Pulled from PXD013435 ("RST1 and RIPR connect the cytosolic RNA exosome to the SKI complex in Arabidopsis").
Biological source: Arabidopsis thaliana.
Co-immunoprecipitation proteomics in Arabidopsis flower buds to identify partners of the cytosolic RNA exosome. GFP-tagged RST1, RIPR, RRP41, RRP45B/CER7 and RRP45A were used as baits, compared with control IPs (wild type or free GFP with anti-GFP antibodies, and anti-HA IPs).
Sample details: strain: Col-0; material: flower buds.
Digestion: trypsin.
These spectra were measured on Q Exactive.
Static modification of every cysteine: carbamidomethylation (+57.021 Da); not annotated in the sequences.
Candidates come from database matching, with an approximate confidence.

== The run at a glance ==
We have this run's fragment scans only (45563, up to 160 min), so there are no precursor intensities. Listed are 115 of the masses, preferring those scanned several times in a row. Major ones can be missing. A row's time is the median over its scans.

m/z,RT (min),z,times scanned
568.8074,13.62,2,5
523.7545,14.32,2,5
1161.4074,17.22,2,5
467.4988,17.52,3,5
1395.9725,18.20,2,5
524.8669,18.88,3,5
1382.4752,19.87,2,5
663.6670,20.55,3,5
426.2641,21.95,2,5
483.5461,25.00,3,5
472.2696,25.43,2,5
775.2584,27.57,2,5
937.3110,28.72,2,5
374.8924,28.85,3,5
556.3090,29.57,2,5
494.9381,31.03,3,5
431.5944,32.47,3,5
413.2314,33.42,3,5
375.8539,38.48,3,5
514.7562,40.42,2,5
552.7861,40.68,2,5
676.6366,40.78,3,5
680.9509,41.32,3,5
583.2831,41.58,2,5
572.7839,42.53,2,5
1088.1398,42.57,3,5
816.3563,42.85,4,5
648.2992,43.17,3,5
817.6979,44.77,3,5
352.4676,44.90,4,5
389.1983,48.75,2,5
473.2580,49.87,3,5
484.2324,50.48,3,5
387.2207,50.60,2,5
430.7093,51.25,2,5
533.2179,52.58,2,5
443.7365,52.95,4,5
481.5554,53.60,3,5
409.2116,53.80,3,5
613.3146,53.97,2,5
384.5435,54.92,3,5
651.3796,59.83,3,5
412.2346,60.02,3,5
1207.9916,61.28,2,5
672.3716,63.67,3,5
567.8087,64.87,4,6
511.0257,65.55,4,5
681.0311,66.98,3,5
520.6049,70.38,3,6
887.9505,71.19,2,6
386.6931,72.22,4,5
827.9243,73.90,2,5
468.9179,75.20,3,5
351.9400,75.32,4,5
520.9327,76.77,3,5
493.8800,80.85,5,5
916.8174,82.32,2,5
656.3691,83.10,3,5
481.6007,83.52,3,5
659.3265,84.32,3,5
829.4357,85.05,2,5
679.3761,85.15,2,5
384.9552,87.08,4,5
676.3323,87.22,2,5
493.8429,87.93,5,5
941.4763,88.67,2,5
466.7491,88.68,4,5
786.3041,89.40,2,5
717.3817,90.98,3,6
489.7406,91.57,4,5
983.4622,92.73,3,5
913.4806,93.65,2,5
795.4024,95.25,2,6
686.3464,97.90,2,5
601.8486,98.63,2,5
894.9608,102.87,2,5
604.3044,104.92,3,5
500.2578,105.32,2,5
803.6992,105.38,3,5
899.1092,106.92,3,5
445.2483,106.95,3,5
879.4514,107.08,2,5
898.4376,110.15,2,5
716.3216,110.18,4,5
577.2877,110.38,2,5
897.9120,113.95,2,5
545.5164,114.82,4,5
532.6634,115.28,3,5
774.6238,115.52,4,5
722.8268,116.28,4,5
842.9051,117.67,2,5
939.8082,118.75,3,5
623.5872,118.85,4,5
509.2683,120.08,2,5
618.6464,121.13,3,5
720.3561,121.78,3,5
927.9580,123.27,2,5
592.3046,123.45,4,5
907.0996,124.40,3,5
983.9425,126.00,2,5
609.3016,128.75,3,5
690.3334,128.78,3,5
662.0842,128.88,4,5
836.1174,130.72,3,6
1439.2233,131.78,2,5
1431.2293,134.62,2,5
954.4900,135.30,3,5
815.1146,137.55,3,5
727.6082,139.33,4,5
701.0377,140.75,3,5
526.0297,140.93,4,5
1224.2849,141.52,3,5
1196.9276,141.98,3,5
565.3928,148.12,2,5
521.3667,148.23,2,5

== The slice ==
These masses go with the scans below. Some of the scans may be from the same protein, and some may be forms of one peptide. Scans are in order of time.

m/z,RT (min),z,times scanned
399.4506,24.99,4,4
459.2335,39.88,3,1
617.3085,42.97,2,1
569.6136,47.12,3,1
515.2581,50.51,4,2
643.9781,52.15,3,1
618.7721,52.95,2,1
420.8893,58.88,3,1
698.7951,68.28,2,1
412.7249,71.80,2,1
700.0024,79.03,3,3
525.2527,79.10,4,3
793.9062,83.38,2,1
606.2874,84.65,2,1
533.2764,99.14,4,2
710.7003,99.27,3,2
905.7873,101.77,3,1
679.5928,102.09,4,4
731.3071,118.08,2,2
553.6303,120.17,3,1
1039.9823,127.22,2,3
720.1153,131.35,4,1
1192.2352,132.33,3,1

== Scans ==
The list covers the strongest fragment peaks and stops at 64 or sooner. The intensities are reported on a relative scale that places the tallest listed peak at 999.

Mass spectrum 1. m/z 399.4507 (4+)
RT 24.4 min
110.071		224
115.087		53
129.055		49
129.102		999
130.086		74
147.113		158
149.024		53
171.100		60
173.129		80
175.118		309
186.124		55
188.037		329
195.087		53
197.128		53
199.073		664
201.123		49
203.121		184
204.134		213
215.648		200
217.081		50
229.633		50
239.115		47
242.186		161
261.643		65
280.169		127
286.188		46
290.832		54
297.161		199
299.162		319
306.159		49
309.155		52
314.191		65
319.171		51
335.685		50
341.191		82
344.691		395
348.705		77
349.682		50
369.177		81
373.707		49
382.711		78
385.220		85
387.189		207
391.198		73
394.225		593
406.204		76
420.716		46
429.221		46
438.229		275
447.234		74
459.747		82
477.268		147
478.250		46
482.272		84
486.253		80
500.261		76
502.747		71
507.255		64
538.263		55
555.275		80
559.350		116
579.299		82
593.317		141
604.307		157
Match: (ac)-SKEVSEEGKTHHGK
Probability correct: 0.99
Fragment matches: [(147.113, "y1"), (204.134, "y2"), (341.191, "y3"), (171.100, "y3^2"), (478.250, "y4"), (579.299, "y5"), (382.711, "y7^2"), (447.234, "y8^2"), (555.275, "y10^2"), (387.189, "b3"), (486.253, "b4"), (129.102, "y1-H2O"), (130.086, "y1-NH3"), (186.124, "y2-H2O"), (373.707, "y7-H2O^2"), (438.229, "y8-H2O^2"), (502.747, "y9-H2O^2"), (369.177, "b3-H2O"), (110.071, "immonium H")]

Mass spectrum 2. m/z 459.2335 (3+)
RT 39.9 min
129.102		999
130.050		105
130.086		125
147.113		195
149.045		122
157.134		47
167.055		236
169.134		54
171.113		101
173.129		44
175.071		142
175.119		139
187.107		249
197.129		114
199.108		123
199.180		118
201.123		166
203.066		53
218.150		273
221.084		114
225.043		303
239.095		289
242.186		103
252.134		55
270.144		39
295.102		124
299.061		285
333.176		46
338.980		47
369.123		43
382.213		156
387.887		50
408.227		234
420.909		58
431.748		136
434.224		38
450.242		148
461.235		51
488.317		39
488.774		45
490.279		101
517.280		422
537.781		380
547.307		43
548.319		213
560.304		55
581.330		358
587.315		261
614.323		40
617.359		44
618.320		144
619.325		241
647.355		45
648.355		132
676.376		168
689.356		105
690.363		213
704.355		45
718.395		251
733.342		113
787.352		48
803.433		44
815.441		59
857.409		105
Match: DSVGRSDVVQDAK
Probability correct: 0.99
Fragment matches: [(147.113, "y1"), (218.150, "y2"), (333.176, "y3"), (461.235, "y4"), (560.304, "y5"), (537.781, "y10^2"), (587.315, "y11^2"), (203.066, "b2"), (129.102, "y1-H2O"), (130.086, "y1-NH3"), (201.123, "y2-NH3"), (175.071, "a2")]

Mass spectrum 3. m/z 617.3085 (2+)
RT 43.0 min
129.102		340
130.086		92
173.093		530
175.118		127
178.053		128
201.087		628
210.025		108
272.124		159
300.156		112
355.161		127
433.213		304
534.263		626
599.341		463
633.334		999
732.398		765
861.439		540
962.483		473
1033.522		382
Match: AEATEVVTGSNR
Probability correct: 0.99
Fragment matches: [(175.118, "y1"), (433.213, "y4"), (534.263, "y5"), (633.334, "y6"), (732.398, "y7"), (861.439, "y8"), (962.483, "y9"), (1033.522, "y10"), (201.087, "b2"), (272.124, "b3"), (355.161, "b4-H2O"), (173.093, "a2")]

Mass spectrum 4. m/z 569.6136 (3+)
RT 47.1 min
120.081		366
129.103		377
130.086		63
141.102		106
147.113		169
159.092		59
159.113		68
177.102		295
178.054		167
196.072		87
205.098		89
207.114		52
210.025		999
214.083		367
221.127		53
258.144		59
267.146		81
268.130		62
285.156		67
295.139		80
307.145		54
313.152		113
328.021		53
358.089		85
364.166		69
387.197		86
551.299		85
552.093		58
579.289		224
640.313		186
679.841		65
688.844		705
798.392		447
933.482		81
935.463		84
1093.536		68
Match: GSSVPSVSAHPSHIGCK
Probability correct: 0.99
Fragment matches: [(147.113, "y1"), (307.145, "y2"), (364.166, "y3"), (798.392, "y7"), (935.463, "y8"), (640.313, "y12^2"), (688.844, "y13^2"), (1093.536, "b12"), (129.103, "y1-H2O"), (130.086, "y1-NH3"), (679.841, "y13-H2O^2"), (214.083, "b3-H2O"), (313.152, "b4-H2O"), (258.144, "int. VSA"), (579.289, "int. PSVSAH")]

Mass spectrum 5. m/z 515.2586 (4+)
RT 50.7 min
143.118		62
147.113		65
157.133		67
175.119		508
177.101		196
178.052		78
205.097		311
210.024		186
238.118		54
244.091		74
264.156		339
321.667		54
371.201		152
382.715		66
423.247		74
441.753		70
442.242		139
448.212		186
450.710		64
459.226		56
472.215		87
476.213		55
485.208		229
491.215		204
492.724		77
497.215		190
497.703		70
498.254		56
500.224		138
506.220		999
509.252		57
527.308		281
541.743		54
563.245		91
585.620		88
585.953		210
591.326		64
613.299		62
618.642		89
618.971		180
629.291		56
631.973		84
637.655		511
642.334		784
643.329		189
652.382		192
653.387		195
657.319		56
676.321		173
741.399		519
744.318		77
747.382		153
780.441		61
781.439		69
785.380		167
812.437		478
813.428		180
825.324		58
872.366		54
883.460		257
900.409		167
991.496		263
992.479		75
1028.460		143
Match: FGVSRQEQDQAAVDSHRK
Probability correct: 0.99
Fragment matches: [(147.113, "y1"), (527.308, "y4"), (264.156, "y4^2"), (642.334, "y5"), (321.667, "y5^2"), (741.399, "y6"), (371.201, "y6^2"), (812.437, "y7"), (883.460, "y8"), (442.242, "y8^2"), (585.620, "y15^3"), (618.642, "y16^3"), (637.655, "y17^3"), (205.097, "b2"), (423.247, "y3-NH3"), (177.101, "a2"), (618.971, "y16^3 isotope")]

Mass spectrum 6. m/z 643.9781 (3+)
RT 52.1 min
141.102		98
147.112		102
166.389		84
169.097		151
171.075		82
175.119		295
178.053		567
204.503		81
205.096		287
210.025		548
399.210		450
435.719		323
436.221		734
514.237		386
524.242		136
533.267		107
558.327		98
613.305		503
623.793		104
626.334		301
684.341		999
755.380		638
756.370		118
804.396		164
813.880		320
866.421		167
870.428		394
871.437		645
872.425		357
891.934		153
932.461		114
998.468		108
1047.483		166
Against scan 5, this peptide measures about 128.09 Da lighter. The peaks in common include scan 5's b2. Shifted by that mass: that scan's y4 to 399.210 (y3 here), y5 to 514.237 (y4 here), y6 to 613.305 (y5 here), y7 to 684.341 (y6 here), y8 to 755.380 (y7 here).
Match: FGVSRQEQDQAAVDSHR
Probability correct: 0.99
Fragment matches: [(175.119, "y1"), (399.210, "y3"), (514.237, "y4"), (613.305, "y5"), (684.341, "y6"), (755.380, "y7"), (998.468, "y9"), (813.880, "y14^2"), (891.934, "y16^2"), (205.096, "b2"), (804.396, "b7"), (932.461, "b8"), (1047.483, "b9"), (524.242, "b9^2"), (623.793, "b11^2"), (866.421, "y8-NH3")]

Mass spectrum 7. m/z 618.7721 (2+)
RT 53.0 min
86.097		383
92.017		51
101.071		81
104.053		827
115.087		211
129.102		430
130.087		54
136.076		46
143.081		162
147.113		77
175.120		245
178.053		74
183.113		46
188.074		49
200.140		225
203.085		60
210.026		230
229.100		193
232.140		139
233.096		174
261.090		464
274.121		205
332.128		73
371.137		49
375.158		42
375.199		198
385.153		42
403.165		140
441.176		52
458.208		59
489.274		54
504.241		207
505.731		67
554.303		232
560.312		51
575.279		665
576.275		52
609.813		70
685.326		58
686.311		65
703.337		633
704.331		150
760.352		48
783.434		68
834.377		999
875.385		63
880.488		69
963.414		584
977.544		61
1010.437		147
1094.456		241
Match: AAMEMQAEAER
Probability correct: 0.99
Fragment matches: [(175.120, "y1"), (375.199, "y3"), (504.241, "y4"), (575.279, "y5"), (703.337, "y6"), (834.377, "y7"), (963.414, "y8"), (1094.456, "y9"), (143.081, "b2"), (274.121, "b3"), (403.165, "b4"), (685.326, "y6-H2O"), (686.311, "y6-NH3"), (385.153, "b4-H2O"), (115.087, "a2"), (203.085, "int. AM"), (233.096, "int. ME-CO"), (261.090, "int. ME"), (332.128, "int. AME"), (101.071, "immonium Q"), (104.053, "immonium M")]

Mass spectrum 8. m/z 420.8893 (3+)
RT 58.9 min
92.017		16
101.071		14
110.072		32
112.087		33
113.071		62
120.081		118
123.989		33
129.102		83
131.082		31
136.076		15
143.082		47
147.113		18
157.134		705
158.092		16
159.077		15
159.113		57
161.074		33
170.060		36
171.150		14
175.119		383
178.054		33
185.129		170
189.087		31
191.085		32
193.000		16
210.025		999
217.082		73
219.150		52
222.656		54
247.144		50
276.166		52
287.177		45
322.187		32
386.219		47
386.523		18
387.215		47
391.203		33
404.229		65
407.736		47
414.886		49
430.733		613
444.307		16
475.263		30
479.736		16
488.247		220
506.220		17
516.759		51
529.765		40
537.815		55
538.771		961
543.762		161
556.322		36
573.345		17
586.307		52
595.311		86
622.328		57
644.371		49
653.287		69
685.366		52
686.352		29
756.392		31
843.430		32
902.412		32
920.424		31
Match: ALTDSAEELRR
Probability correct: 0.99
Fragment matches: [(175.119, "y1"), (444.307, "y3"), (222.656, "y3^2"), (573.345, "y4"), (287.177, "y4^2"), (387.215, "y6^2"), (430.733, "y7^2"), (488.247, "y8^2"), (538.771, "y9^2"), (595.311, "y10^2"), (185.129, "b2"), (158.092, "y1-NH3"), (556.322, "y4-NH3"), (685.366, "y5-NH3"), (843.430, "y7-NH3"), (479.736, "y8-NH3^2"), (529.765, "y9-H2O^2"), (586.307, "y10-H2O^2"), (157.134, "a2"), (414.886, "p-H2O^3"), (131.082, "int. SA-CO"), (159.077, "int. SA"), (189.087, "int. TD-CO"), (217.082, "int. TD"), (112.087, "immonium R-NH3")]

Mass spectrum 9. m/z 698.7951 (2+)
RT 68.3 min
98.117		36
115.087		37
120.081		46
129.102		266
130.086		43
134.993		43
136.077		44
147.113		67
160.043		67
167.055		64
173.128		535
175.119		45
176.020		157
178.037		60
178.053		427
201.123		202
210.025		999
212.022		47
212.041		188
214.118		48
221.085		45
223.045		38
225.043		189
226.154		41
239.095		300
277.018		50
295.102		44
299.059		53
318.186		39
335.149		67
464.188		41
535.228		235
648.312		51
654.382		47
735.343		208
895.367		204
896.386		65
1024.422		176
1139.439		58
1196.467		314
Match: SLGDECSIAECR
Probability correct: 0.99
Fragment matches: [(175.119, "y1"), (335.149, "y2"), (464.188, "y3"), (535.228, "y4"), (648.312, "y5"), (735.343, "y6"), (895.367, "y7"), (1024.422, "y8"), (1139.439, "y9"), (1196.467, "y10"), (201.123, "b2"), (173.128, "a2")]

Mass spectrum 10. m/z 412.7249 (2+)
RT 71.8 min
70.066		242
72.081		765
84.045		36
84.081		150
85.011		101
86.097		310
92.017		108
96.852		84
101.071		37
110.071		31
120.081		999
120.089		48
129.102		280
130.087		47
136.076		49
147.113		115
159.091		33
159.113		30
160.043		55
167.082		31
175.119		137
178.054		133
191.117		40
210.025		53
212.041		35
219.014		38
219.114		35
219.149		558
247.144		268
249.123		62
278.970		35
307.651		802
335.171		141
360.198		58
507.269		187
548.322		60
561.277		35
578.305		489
Match: VFAFANR
Probability correct: 0.90
Fragment matches: [(175.119, "y1"), (360.198, "y3"), (507.269, "y4"), (578.305, "y5"), (247.144, "b2"), (561.277, "y5-NH3"), (219.149, "a2"), (191.117, "int. FA-CO"), (219.114, "int. FA"), (72.081, "immonium V"), (120.081, "immonium F")]

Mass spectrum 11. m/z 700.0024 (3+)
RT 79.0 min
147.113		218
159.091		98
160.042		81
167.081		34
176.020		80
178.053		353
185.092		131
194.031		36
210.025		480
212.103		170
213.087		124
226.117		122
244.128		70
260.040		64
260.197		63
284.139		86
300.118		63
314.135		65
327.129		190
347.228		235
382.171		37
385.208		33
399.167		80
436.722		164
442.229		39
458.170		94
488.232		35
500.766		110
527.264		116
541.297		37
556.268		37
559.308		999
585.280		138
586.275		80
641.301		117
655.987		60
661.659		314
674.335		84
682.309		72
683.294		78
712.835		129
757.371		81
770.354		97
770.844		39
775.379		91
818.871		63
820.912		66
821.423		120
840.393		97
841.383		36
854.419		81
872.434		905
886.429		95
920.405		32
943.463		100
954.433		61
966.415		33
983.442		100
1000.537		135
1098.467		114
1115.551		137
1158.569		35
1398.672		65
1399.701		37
Match: DPNMKNPWDKPTDPDSIK
Probability correct: 0.99
Fragment matches: [(147.113, "y1"), (260.197, "y2"), (347.228, "y3"), (559.308, "y5"), (674.335, "y6"), (775.379, "y7"), (872.434, "y8"), (436.722, "y8^2"), (1000.537, "y9"), (500.766, "y9^2"), (1115.551, "y10"), (1398.672, "y12"), (820.912, "y14^2"), (886.429, "y15^2"), (943.463, "y16^2"), (661.659, "y17^3"), (213.087, "b2"), (327.129, "b3"), (458.170, "b4"), (586.275, "b5"), (983.442, "b8"), (1098.467, "b9"), (712.835, "b12^2"), (770.354, "b13^2"), (818.871, "b14^2"), (541.297, "y5-H2O"), (757.371, "y7-H2O"), (854.419, "y8-H2O"), (682.309, "b6-H2O"), (683.294, "b6-NH3"), (966.415, "b8-NH3"), (185.092, "a2"), (212.103, "int. PN"), (244.128, "int. DK"), (284.139, "int. PW"), (300.118, "int. PDS"), (314.135, "int. PTD"), (399.167, "int. PWD"), (442.229, "int. DKPT"), (488.232, "int. NMKN"), (527.264, "int. PWDK"), (585.280, "int. PNMKN"), (159.091, "immonium W")]

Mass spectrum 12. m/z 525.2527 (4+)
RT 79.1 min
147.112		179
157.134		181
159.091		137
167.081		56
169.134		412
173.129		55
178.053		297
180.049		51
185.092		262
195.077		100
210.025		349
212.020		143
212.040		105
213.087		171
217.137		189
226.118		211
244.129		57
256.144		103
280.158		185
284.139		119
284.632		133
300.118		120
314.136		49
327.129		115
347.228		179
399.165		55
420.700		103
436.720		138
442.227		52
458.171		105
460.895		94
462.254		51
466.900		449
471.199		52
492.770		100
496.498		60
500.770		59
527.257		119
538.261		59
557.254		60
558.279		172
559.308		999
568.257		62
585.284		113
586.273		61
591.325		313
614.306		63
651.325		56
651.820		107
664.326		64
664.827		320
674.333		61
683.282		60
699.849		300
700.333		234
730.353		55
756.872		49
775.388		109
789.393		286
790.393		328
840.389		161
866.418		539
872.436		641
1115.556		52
Same neutral mass as scan 11, at another charge and at about the same time. Recurring here: that scan's y3, y5, y6, y7, y8, y8^2, y9^2 and y10.
Match: DPNMKNPWDKPTDPDSIK
Probability correct: 0.99
Fragment matches: [(147.112, "y1"), (347.228, "y3"), (462.254, "y4"), (559.308, "y5"), (280.158, "y5^2"), (674.333, "y6"), (775.388, "y7"), (872.436, "y8"), (436.720, "y8^2"), (500.770, "y9^2"), (1115.556, "y10"), (558.279, "y10^2"), (651.325, "y11^2"), (699.849, "y12^2"), (466.900, "y12^3"), (756.872, "y13^2"), (496.498, "y17^4"), (213.087, "b2"), (327.129, "b3"), (458.171, "b4"), (586.273, "b5"), (195.077, "b2-H2O"), (568.257, "b5-H2O"), (284.632, "b5-H2O^2"), (683.282, "b6-NH3"), (185.092, "a2"), (244.129, "int. DK"), (256.144, "int. PW-CO"), (284.139, "int. PW"), (300.118, "int. PDS"), (314.136, "int. PTD"), (399.165, "int. PWD"), (442.227, "int. DKPT"), (527.257, "int. PWDK"), (585.284, "int. PNMKN"), (159.091, "immonium W")]

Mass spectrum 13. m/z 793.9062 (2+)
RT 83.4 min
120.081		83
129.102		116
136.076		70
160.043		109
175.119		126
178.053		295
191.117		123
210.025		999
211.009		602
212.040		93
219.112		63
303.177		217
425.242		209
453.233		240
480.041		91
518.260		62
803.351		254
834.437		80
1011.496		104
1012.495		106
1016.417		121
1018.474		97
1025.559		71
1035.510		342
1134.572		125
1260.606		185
Match: (pyro)-QDIIVSNSEDKSIR
Probability correct: 0.90
Fragment matches: [(175.119, "y1"), (834.437, "y7"), (1035.510, "y9"), (518.260, "y9^2"), (1134.572, "y10"), (453.233, "b4"), (1018.474, "y9-NH3"), (425.242, "a4")]

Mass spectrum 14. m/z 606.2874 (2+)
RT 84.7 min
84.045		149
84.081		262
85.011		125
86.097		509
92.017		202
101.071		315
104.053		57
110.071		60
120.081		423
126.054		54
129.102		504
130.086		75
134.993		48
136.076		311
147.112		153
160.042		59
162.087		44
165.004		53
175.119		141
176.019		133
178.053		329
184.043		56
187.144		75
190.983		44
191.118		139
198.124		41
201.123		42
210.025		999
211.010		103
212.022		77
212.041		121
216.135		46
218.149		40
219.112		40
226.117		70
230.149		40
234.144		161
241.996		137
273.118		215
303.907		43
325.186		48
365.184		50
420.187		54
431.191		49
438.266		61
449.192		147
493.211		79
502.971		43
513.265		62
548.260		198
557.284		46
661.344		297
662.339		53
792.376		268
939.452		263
Match: SGQFMLVNCR
Probability correct: 0.99
Fragment matches: [(175.119, "y1"), (449.192, "y3"), (548.260, "y4"), (661.344, "y5"), (792.376, "y6"), (939.452, "y7"), (273.118, "b3"), (420.187, "b4"), (84.045, "immonium Q-NH3"), (86.097, "immonium L/I"), (101.071, "immonium Q"), (104.053, "immonium M"), (120.081, "immonium F")]

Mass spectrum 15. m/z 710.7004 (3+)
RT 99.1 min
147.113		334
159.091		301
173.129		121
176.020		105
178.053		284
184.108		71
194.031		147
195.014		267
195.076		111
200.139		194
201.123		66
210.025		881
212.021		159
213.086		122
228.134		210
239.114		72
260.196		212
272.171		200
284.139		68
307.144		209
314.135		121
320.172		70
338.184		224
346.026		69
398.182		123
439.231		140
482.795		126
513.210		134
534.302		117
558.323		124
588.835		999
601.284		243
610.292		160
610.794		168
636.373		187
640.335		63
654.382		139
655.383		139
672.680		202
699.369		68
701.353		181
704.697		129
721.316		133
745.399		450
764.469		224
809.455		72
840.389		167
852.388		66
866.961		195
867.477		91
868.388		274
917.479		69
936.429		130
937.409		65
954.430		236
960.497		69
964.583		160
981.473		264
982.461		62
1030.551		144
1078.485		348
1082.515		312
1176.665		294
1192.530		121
Match: NPWDKPTDPDSIKNVYLK
Probability correct: 0.99
Fragment matches: [(147.113, "y1"), (260.196, "y2"), (636.373, "y5"), (764.469, "y6"), (964.583, "y8"), (482.795, "y8^2"), (1176.665, "y10"), (588.835, "y10^2"), (745.399, "y13^2"), (866.961, "y15^2"), (640.335, "y16^3"), (398.182, "b3"), (513.210, "b4"), (954.430, "b8"), (195.076, "b2-NH3"), (936.429, "b8-H2O"), (937.409, "b8-NH3"), (184.108, "a2"), (704.697, "p-H2O^3"), (314.135, "int. PTD"), (159.091, "immonium W")]

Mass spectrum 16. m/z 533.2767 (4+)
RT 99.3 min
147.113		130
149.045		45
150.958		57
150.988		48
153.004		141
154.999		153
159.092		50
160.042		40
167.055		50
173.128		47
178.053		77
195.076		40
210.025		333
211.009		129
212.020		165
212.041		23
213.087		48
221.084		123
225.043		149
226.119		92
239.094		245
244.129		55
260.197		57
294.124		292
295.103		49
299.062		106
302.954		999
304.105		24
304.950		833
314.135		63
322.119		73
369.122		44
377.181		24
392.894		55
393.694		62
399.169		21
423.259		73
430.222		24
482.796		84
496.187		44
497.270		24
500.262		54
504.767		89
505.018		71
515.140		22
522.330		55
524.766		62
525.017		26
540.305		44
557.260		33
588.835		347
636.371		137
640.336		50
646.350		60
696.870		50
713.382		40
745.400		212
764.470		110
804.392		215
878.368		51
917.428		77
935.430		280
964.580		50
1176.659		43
Same neutral mass as scan 15, at another charge and at about the same time. The peaks in common include scan 15's y5, y6, y8, y8^2, y10, y10^2, y13^2 and y16^3.
Match: NPWDKPTDPDSIKNVYLK
Probability correct: 0.99
Fragment matches: [(147.113, "y1"), (260.197, "y2"), (423.259, "y3"), (522.330, "y4"), (636.371, "y5"), (764.470, "y6"), (964.580, "y8"), (482.796, "y8^2"), (540.305, "y9^2"), (1176.659, "y10"), (588.835, "y10^2"), (392.894, "y10^3"), (646.350, "y11^2"), (696.870, "y12^2"), (745.400, "y13^2"), (497.270, "y13^3"), (640.336, "y16^3"), (504.767, "y17^4"), (195.076, "b2-NH3"), (496.187, "b4-NH3"), (314.135, "int. PTD"), (377.181, "int. NVY"), (399.169, "int. PWD"), (159.092, "immonium W"), (505.018, "y17^4 isotope")]

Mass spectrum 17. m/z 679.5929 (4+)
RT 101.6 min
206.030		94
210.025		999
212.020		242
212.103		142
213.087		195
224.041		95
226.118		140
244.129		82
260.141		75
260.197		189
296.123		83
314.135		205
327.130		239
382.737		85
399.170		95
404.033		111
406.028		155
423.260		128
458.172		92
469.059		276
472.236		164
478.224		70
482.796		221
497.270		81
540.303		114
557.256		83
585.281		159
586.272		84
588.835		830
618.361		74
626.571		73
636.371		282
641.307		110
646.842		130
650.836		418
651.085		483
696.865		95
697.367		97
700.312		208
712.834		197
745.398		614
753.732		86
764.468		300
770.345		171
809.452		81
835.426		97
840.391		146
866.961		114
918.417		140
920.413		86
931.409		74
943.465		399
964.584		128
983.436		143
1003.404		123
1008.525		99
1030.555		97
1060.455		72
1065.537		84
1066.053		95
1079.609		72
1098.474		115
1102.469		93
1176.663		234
Against scan 15, the neutral mass is about 585.26 Da heavier. The peaks in common include that scan's y5, y6, y8, y8^2, y10, y10^2, y13^2 and y15^2. Shifted by that mass: that scan's b3 to 983.436 (b8 here), b4 to 1098.474 (b9 here).
Match: DPNMKNPWDKPTDPDSIKNVYLK
Probability correct: 0.99
Fragment matches: [(260.197, "y2"), (423.260, "y3"), (636.371, "y5"), (764.468, "y6"), (382.737, "y6^2"), (964.584, "y8"), (482.796, "y8^2"), (1079.609, "y9"), (540.303, "y9^2"), (1176.663, "y10"), (588.835, "y10^2"), (696.865, "y12^2"), (745.398, "y13^2"), (497.270, "y13^3"), (809.452, "y14^2"), (866.961, "y15^2"), (1008.525, "y17^2"), (1065.537, "y18^2"), (626.571, "y21^4"), (650.836, "y22^4"), (213.087, "b2"), (327.130, "b3"), (458.172, "b4"), (586.272, "b5"), (700.312, "b6"), (983.436, "b8"), (1098.474, "b9"), (712.834, "b12^2"), (770.345, "b13^2"), (212.103, "int. PN"), (244.129, "int. DK"), (260.141, "int. MK"), (296.123, "int. PTD-H2O"), (314.135, "int. PTD"), (585.281, "int. PNMKN"), (651.085, "y22^4 isotope"), (697.367, "y12^2 isotope")]

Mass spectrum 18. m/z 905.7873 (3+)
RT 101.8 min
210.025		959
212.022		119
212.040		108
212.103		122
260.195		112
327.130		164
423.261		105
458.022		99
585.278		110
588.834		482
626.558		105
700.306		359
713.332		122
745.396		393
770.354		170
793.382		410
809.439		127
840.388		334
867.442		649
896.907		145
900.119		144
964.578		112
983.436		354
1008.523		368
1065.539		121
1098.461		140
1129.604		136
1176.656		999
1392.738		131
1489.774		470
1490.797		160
Same neutral mass as scan 17, in a different charge state and at about the same time. The peaks in common include scan 17's y3, y8, y10, y10^2, y13^2, y14^2, y17^2 and y18^2.
Match: DPNMKNPWDKPTDPDSIKNVYLK
Probability correct: 0.99
Fragment matches: [(260.195, "y2"), (423.261, "y3"), (964.578, "y8"), (1176.656, "y10"), (588.834, "y10^2"), (1392.738, "y12"), (1489.774, "y13"), (745.396, "y13^2"), (809.439, "y14^2"), (1008.523, "y17^2"), (1065.539, "y18^2"), (1129.604, "y19^2"), (867.442, "y22^3"), (327.130, "b3"), (700.306, "b6"), (983.436, "b8"), (1098.461, "b9"), (770.354, "b13^2"), (900.119, "p-NH3^3"), (212.103, "int. PN"), (585.278, "int. PNMKN")]

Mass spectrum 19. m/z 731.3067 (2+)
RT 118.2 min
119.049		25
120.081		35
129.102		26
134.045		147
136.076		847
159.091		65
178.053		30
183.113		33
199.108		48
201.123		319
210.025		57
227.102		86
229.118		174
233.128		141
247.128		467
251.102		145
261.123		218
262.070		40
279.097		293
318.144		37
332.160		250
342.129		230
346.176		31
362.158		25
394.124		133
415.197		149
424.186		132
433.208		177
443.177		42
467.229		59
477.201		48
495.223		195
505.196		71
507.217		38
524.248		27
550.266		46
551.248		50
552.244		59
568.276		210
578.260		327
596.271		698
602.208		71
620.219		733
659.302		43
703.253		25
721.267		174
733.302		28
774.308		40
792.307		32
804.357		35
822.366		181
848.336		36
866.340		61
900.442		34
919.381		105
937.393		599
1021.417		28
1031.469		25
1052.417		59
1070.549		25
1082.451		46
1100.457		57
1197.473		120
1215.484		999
Match: YPYATPEDYDLD
Probability correct: 0.90
Other candidates: PYYATPEDYDLD - 0.10
Two adjacent residues could be the other way round.
Fragment matches (best match): [(134.045, "y1"), (247.128, "y2"), (362.158, "y3"), (866.340, "y7"), (261.123, "b2"), (424.186, "b3"), (495.223, "b4"), (596.271, "b5"), (822.366, "b7"), (937.393, "b8"), (1100.457, "b9"), (1215.484, "b10"), (229.118, "y2-H2O"), (848.336, "y7-H2O"), (578.260, "b5-H2O"), (804.357, "b7-H2O"), (919.381, "b8-H2O"), (1082.451, "b9-H2O"), (1197.473, "b10-H2O"), (233.128, "a2"), (467.229, "a4"), (568.276, "a5"), (199.108, "int. TP"), (227.102, "int. PE"), (251.102, "int. DY-CO"), (279.097, "int. DY"), (332.160, "int. PYA"), (342.129, "int. PED"), (394.124, "int. DYD"), (433.208, "int. PYAT"), (443.177, "int. TPED"), (505.196, "int. PEDY"), (620.219, "int. PEDYD"), (659.302, "int. PYATPE"), (733.302, "int. PEDYDL"), (136.076, "immonium Y")]

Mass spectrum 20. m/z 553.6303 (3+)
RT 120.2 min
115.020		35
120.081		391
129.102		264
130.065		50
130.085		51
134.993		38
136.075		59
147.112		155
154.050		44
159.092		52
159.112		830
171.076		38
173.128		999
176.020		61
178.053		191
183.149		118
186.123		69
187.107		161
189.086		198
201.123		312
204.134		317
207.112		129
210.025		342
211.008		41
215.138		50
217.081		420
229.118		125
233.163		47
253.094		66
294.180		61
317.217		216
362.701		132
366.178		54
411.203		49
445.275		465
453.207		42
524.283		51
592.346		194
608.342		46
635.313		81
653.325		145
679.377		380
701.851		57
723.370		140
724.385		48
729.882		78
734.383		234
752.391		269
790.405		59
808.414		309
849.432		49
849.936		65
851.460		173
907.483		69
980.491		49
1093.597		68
Match: SLIDHSVVESFGALGK
Probability correct: 0.99
Fragment matches: [(147.112, "y1"), (204.134, "y2"), (317.217, "y3"), (159.112, "y3^2"), (445.275, "y5"), (592.346, "y6"), (679.377, "y7"), (808.414, "y8"), (907.483, "y9"), (729.882, "y14^2"), (201.123, "b2"), (653.325, "b6"), (752.391, "b7"), (851.460, "b8"), (129.102, "y1-H2O"), (130.085, "y1-NH3"), (186.123, "y2-H2O"), (187.107, "y2-NH3"), (790.405, "y8-H2O"), (635.313, "b6-H2O"), (734.383, "b7-H2O"), (173.128, "a2"), (189.086, "int. ES-CO"), (217.081, "int. ES"), (229.118, "int. ID"), (253.094, "int. DH"), (366.178, "int. IDH"), (453.207, "int. IDHS"), (120.081, "immonium F")]

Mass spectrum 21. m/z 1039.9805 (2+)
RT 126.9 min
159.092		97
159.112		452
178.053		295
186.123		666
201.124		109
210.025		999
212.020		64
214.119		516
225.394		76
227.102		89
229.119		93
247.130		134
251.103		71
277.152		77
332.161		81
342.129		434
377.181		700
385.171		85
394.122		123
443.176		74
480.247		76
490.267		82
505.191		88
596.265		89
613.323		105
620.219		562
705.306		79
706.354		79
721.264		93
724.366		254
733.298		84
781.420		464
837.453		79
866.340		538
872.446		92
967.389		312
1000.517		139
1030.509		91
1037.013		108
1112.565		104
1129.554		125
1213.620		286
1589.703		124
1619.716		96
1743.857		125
Against scan 19, this peptide measures about 617.35 Da heavier. Shared peaks include that scan's y2 and y7. Moved by the same mass: scan 19's b4 to 1112.565 (b9 here), b5 to 1213.620 (b10 here).
Match: NVYLKYPYATPEDYDLD
Probability correct: 0.90
Fragment matches: [(247.130, "y2"), (866.340, "y7"), (967.389, "y8"), (1589.703, "y13"), (214.119, "b2"), (377.181, "b3"), (490.267, "b4"), (781.420, "b6"), (1112.565, "b9"), (1213.620, "b10"), (229.119, "y2-H2O"), (186.123, "a2"), (227.102, "int. PE"), (277.152, "int. YL"), (332.161, "int. PYA"), (342.129, "int. PED"), (394.122, "int. DYD"), (443.176, "int. TPED"), (505.191, "int. PEDY"), (620.219, "int. PEDYD"), (733.298, "int. PEDYDL")]

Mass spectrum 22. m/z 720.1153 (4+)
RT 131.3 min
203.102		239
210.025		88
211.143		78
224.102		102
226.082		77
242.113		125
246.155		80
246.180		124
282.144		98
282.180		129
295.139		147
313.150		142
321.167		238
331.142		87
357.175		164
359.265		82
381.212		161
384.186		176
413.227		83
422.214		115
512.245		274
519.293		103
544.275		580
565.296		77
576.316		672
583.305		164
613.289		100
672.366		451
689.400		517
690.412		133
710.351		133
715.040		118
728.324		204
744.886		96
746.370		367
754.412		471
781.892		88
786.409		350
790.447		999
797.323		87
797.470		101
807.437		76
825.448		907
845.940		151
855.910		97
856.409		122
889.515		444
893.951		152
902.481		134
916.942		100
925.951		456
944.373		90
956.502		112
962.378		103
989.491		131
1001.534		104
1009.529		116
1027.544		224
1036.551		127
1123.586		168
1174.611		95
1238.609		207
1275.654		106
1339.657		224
Match: TTPPSVYPLAPGSAAQTNSM(ox)VTLGCLVK selected as M+1
Probability correct: 0.90
Fragment matches: [(246.180, "y2"), (359.265, "y3"), (519.293, "y4"), (576.316, "y5"), (689.400, "y6"), (790.447, "y7"), (889.515, "y8"), (1036.551, "y9"), (1123.586, "y10"), (203.102, "b2"), (583.305, "b6"), (746.370, "b7"), (956.502, "b9"), (1027.544, "b10"), (672.366, "y6-NH3"), (916.942, "y18-NH3^2"), (282.144, "b3-H2O"), (565.296, "b6-H2O"), (1009.529, "b10-H2O"), (224.102, "int. PGS-H2O"), (242.113, "int. PGS"), (282.180, "int. PLA"), (313.150, "int. APGS"), (331.142, "int. LGC"), (381.212, "int. PPSV"), (384.186, "int. PGSAA"), (512.245, "int. PGSAAQ"), (544.275, "int. PPSVY")]

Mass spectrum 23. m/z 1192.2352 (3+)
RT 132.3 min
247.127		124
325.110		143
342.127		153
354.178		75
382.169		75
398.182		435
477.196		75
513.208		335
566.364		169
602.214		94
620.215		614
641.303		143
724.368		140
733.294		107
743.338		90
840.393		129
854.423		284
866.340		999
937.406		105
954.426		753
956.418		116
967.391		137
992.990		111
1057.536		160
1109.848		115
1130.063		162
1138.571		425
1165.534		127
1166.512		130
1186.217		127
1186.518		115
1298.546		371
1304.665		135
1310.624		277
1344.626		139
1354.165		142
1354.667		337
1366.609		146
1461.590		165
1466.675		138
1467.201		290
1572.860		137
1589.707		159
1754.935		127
Match: NPWDKPTDPDSIKN(deam)VYLKYPYATPEDYDLD selected as M+1
Probability correct: 0.50
Other candidates: NPWDKPTDPDSIKNVYLKYPYATPEDYDLD selected as M+2 - 0.35
The extra dalton could be deamidation or an isotope peak.
Fragment matches (best match): [(247.127, "y2"), (866.340, "y7"), (967.391, "y8"), (1298.546, "y11"), (1461.590, "y12"), (1589.707, "y13"), (1310.624, "y22^2"), (1467.201, "y25^2"), (398.182, "b3"), (513.208, "b4"), (641.303, "b5"), (954.426, "b8"), (1166.512, "b10"), (1366.609, "b12"), (992.990, "b17^2"), (1138.571, "b19^2"), (1354.667, "b23^2"), (937.406, "b8-NH3"), (1130.063, "b19-NH3^2"), (1186.217, "p-NH3^3"), (342.127, "int. PED")]

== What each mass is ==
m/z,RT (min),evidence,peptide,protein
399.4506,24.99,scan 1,(ac)-SKEVSEEGKTHHGK,PIP2-7
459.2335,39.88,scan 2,DSVGRSDVVQDAK,At1g62020 (or a close relative)
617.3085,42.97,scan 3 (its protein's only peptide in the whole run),AEATEVVTGSNR,BIG (rests on one peptide)
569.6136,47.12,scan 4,GSSVPSVSAHPSHIGCK,CEL1
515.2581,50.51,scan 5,FGVSRQEQDQAAVDSHRK,PED1
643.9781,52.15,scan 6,FGVSRQEQDQAAVDSHR,PED1
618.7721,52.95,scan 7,AAMEMQAEAER,hypothetical protein (A0A7G2F177)
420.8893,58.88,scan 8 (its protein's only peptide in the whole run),ALTDSAEELRR,Transmembrane protein (A0A1I9LQC2) (rests on one peptide)
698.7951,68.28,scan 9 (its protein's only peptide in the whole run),SLGDECSIAECR,CML25 (rests on one peptide)
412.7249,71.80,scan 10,VFAFANR,CEL1
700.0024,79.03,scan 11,DPNMKNPWDKPTDPDSIK,ndhL
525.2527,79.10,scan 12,DPNMKNPWDKPTDPDSIK,ndhL
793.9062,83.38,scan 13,(pyro)-QDIIVSNSEDKSIR,At1g62020 (or a close relative)
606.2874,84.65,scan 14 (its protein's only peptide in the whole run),SGQFMLVNCR,RBOHD (rests on one peptide)
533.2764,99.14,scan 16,NPWDKPTDPDSIKNVYLK,ndhL
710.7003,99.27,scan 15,NPWDKPTDPDSIKNVYLK,ndhL
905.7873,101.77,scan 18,DPNMKNPWDKPTDPDSIKNVYLK,ndhL
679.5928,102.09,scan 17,DPNMKNPWDKPTDPDSIKNVYLK,ndhL
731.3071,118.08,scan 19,YPYATPEDYDLD,ndhL
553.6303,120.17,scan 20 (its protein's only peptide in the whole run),SLIDHSVVESFGALGK,CWINV4 (rests on one peptide)
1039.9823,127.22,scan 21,NVYLKYPYATPEDYDLD,ndhL
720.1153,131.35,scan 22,TTPPSVYPLAPGSAAQTNSM(ox)VTLGCLVK selected as M+1,-
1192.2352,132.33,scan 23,NPWDKPTDPDSIKN(deam)VYLKYPYATPEDYDLD selected as M+1 (uncertain),ndhL

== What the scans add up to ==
- Scans 2 and 13: 2 peptides of Coatomer subunit alpha-1 (At1g62020, Q94A40). These scans cover residues 260-273 and 399-411 of its 1216 residues. Each could also come from a close relative.
- Scans 4 and 10: 2 peptides of Endoglucanase 8 (CEL1, Q9CAC1). These scans cover residues 206-212 and 412-428 of its 492 residues.
- Scans 5 and 6: 2 peptides of 3-ketoacyl-CoA thiolase 2, peroxisomal (PED1, Q56WD9). These scans cover residues 207-224 of its 462 residues.
- Scans 11, 12, 15, 16, 17, 18, 19, 21 and 23: 6 peptides of NAD(P)H-quinone oxidoreductase subunit L, chloroplastic (ndhL, Q9CAC5). These scans cover residues 157-191 of its 191 residues.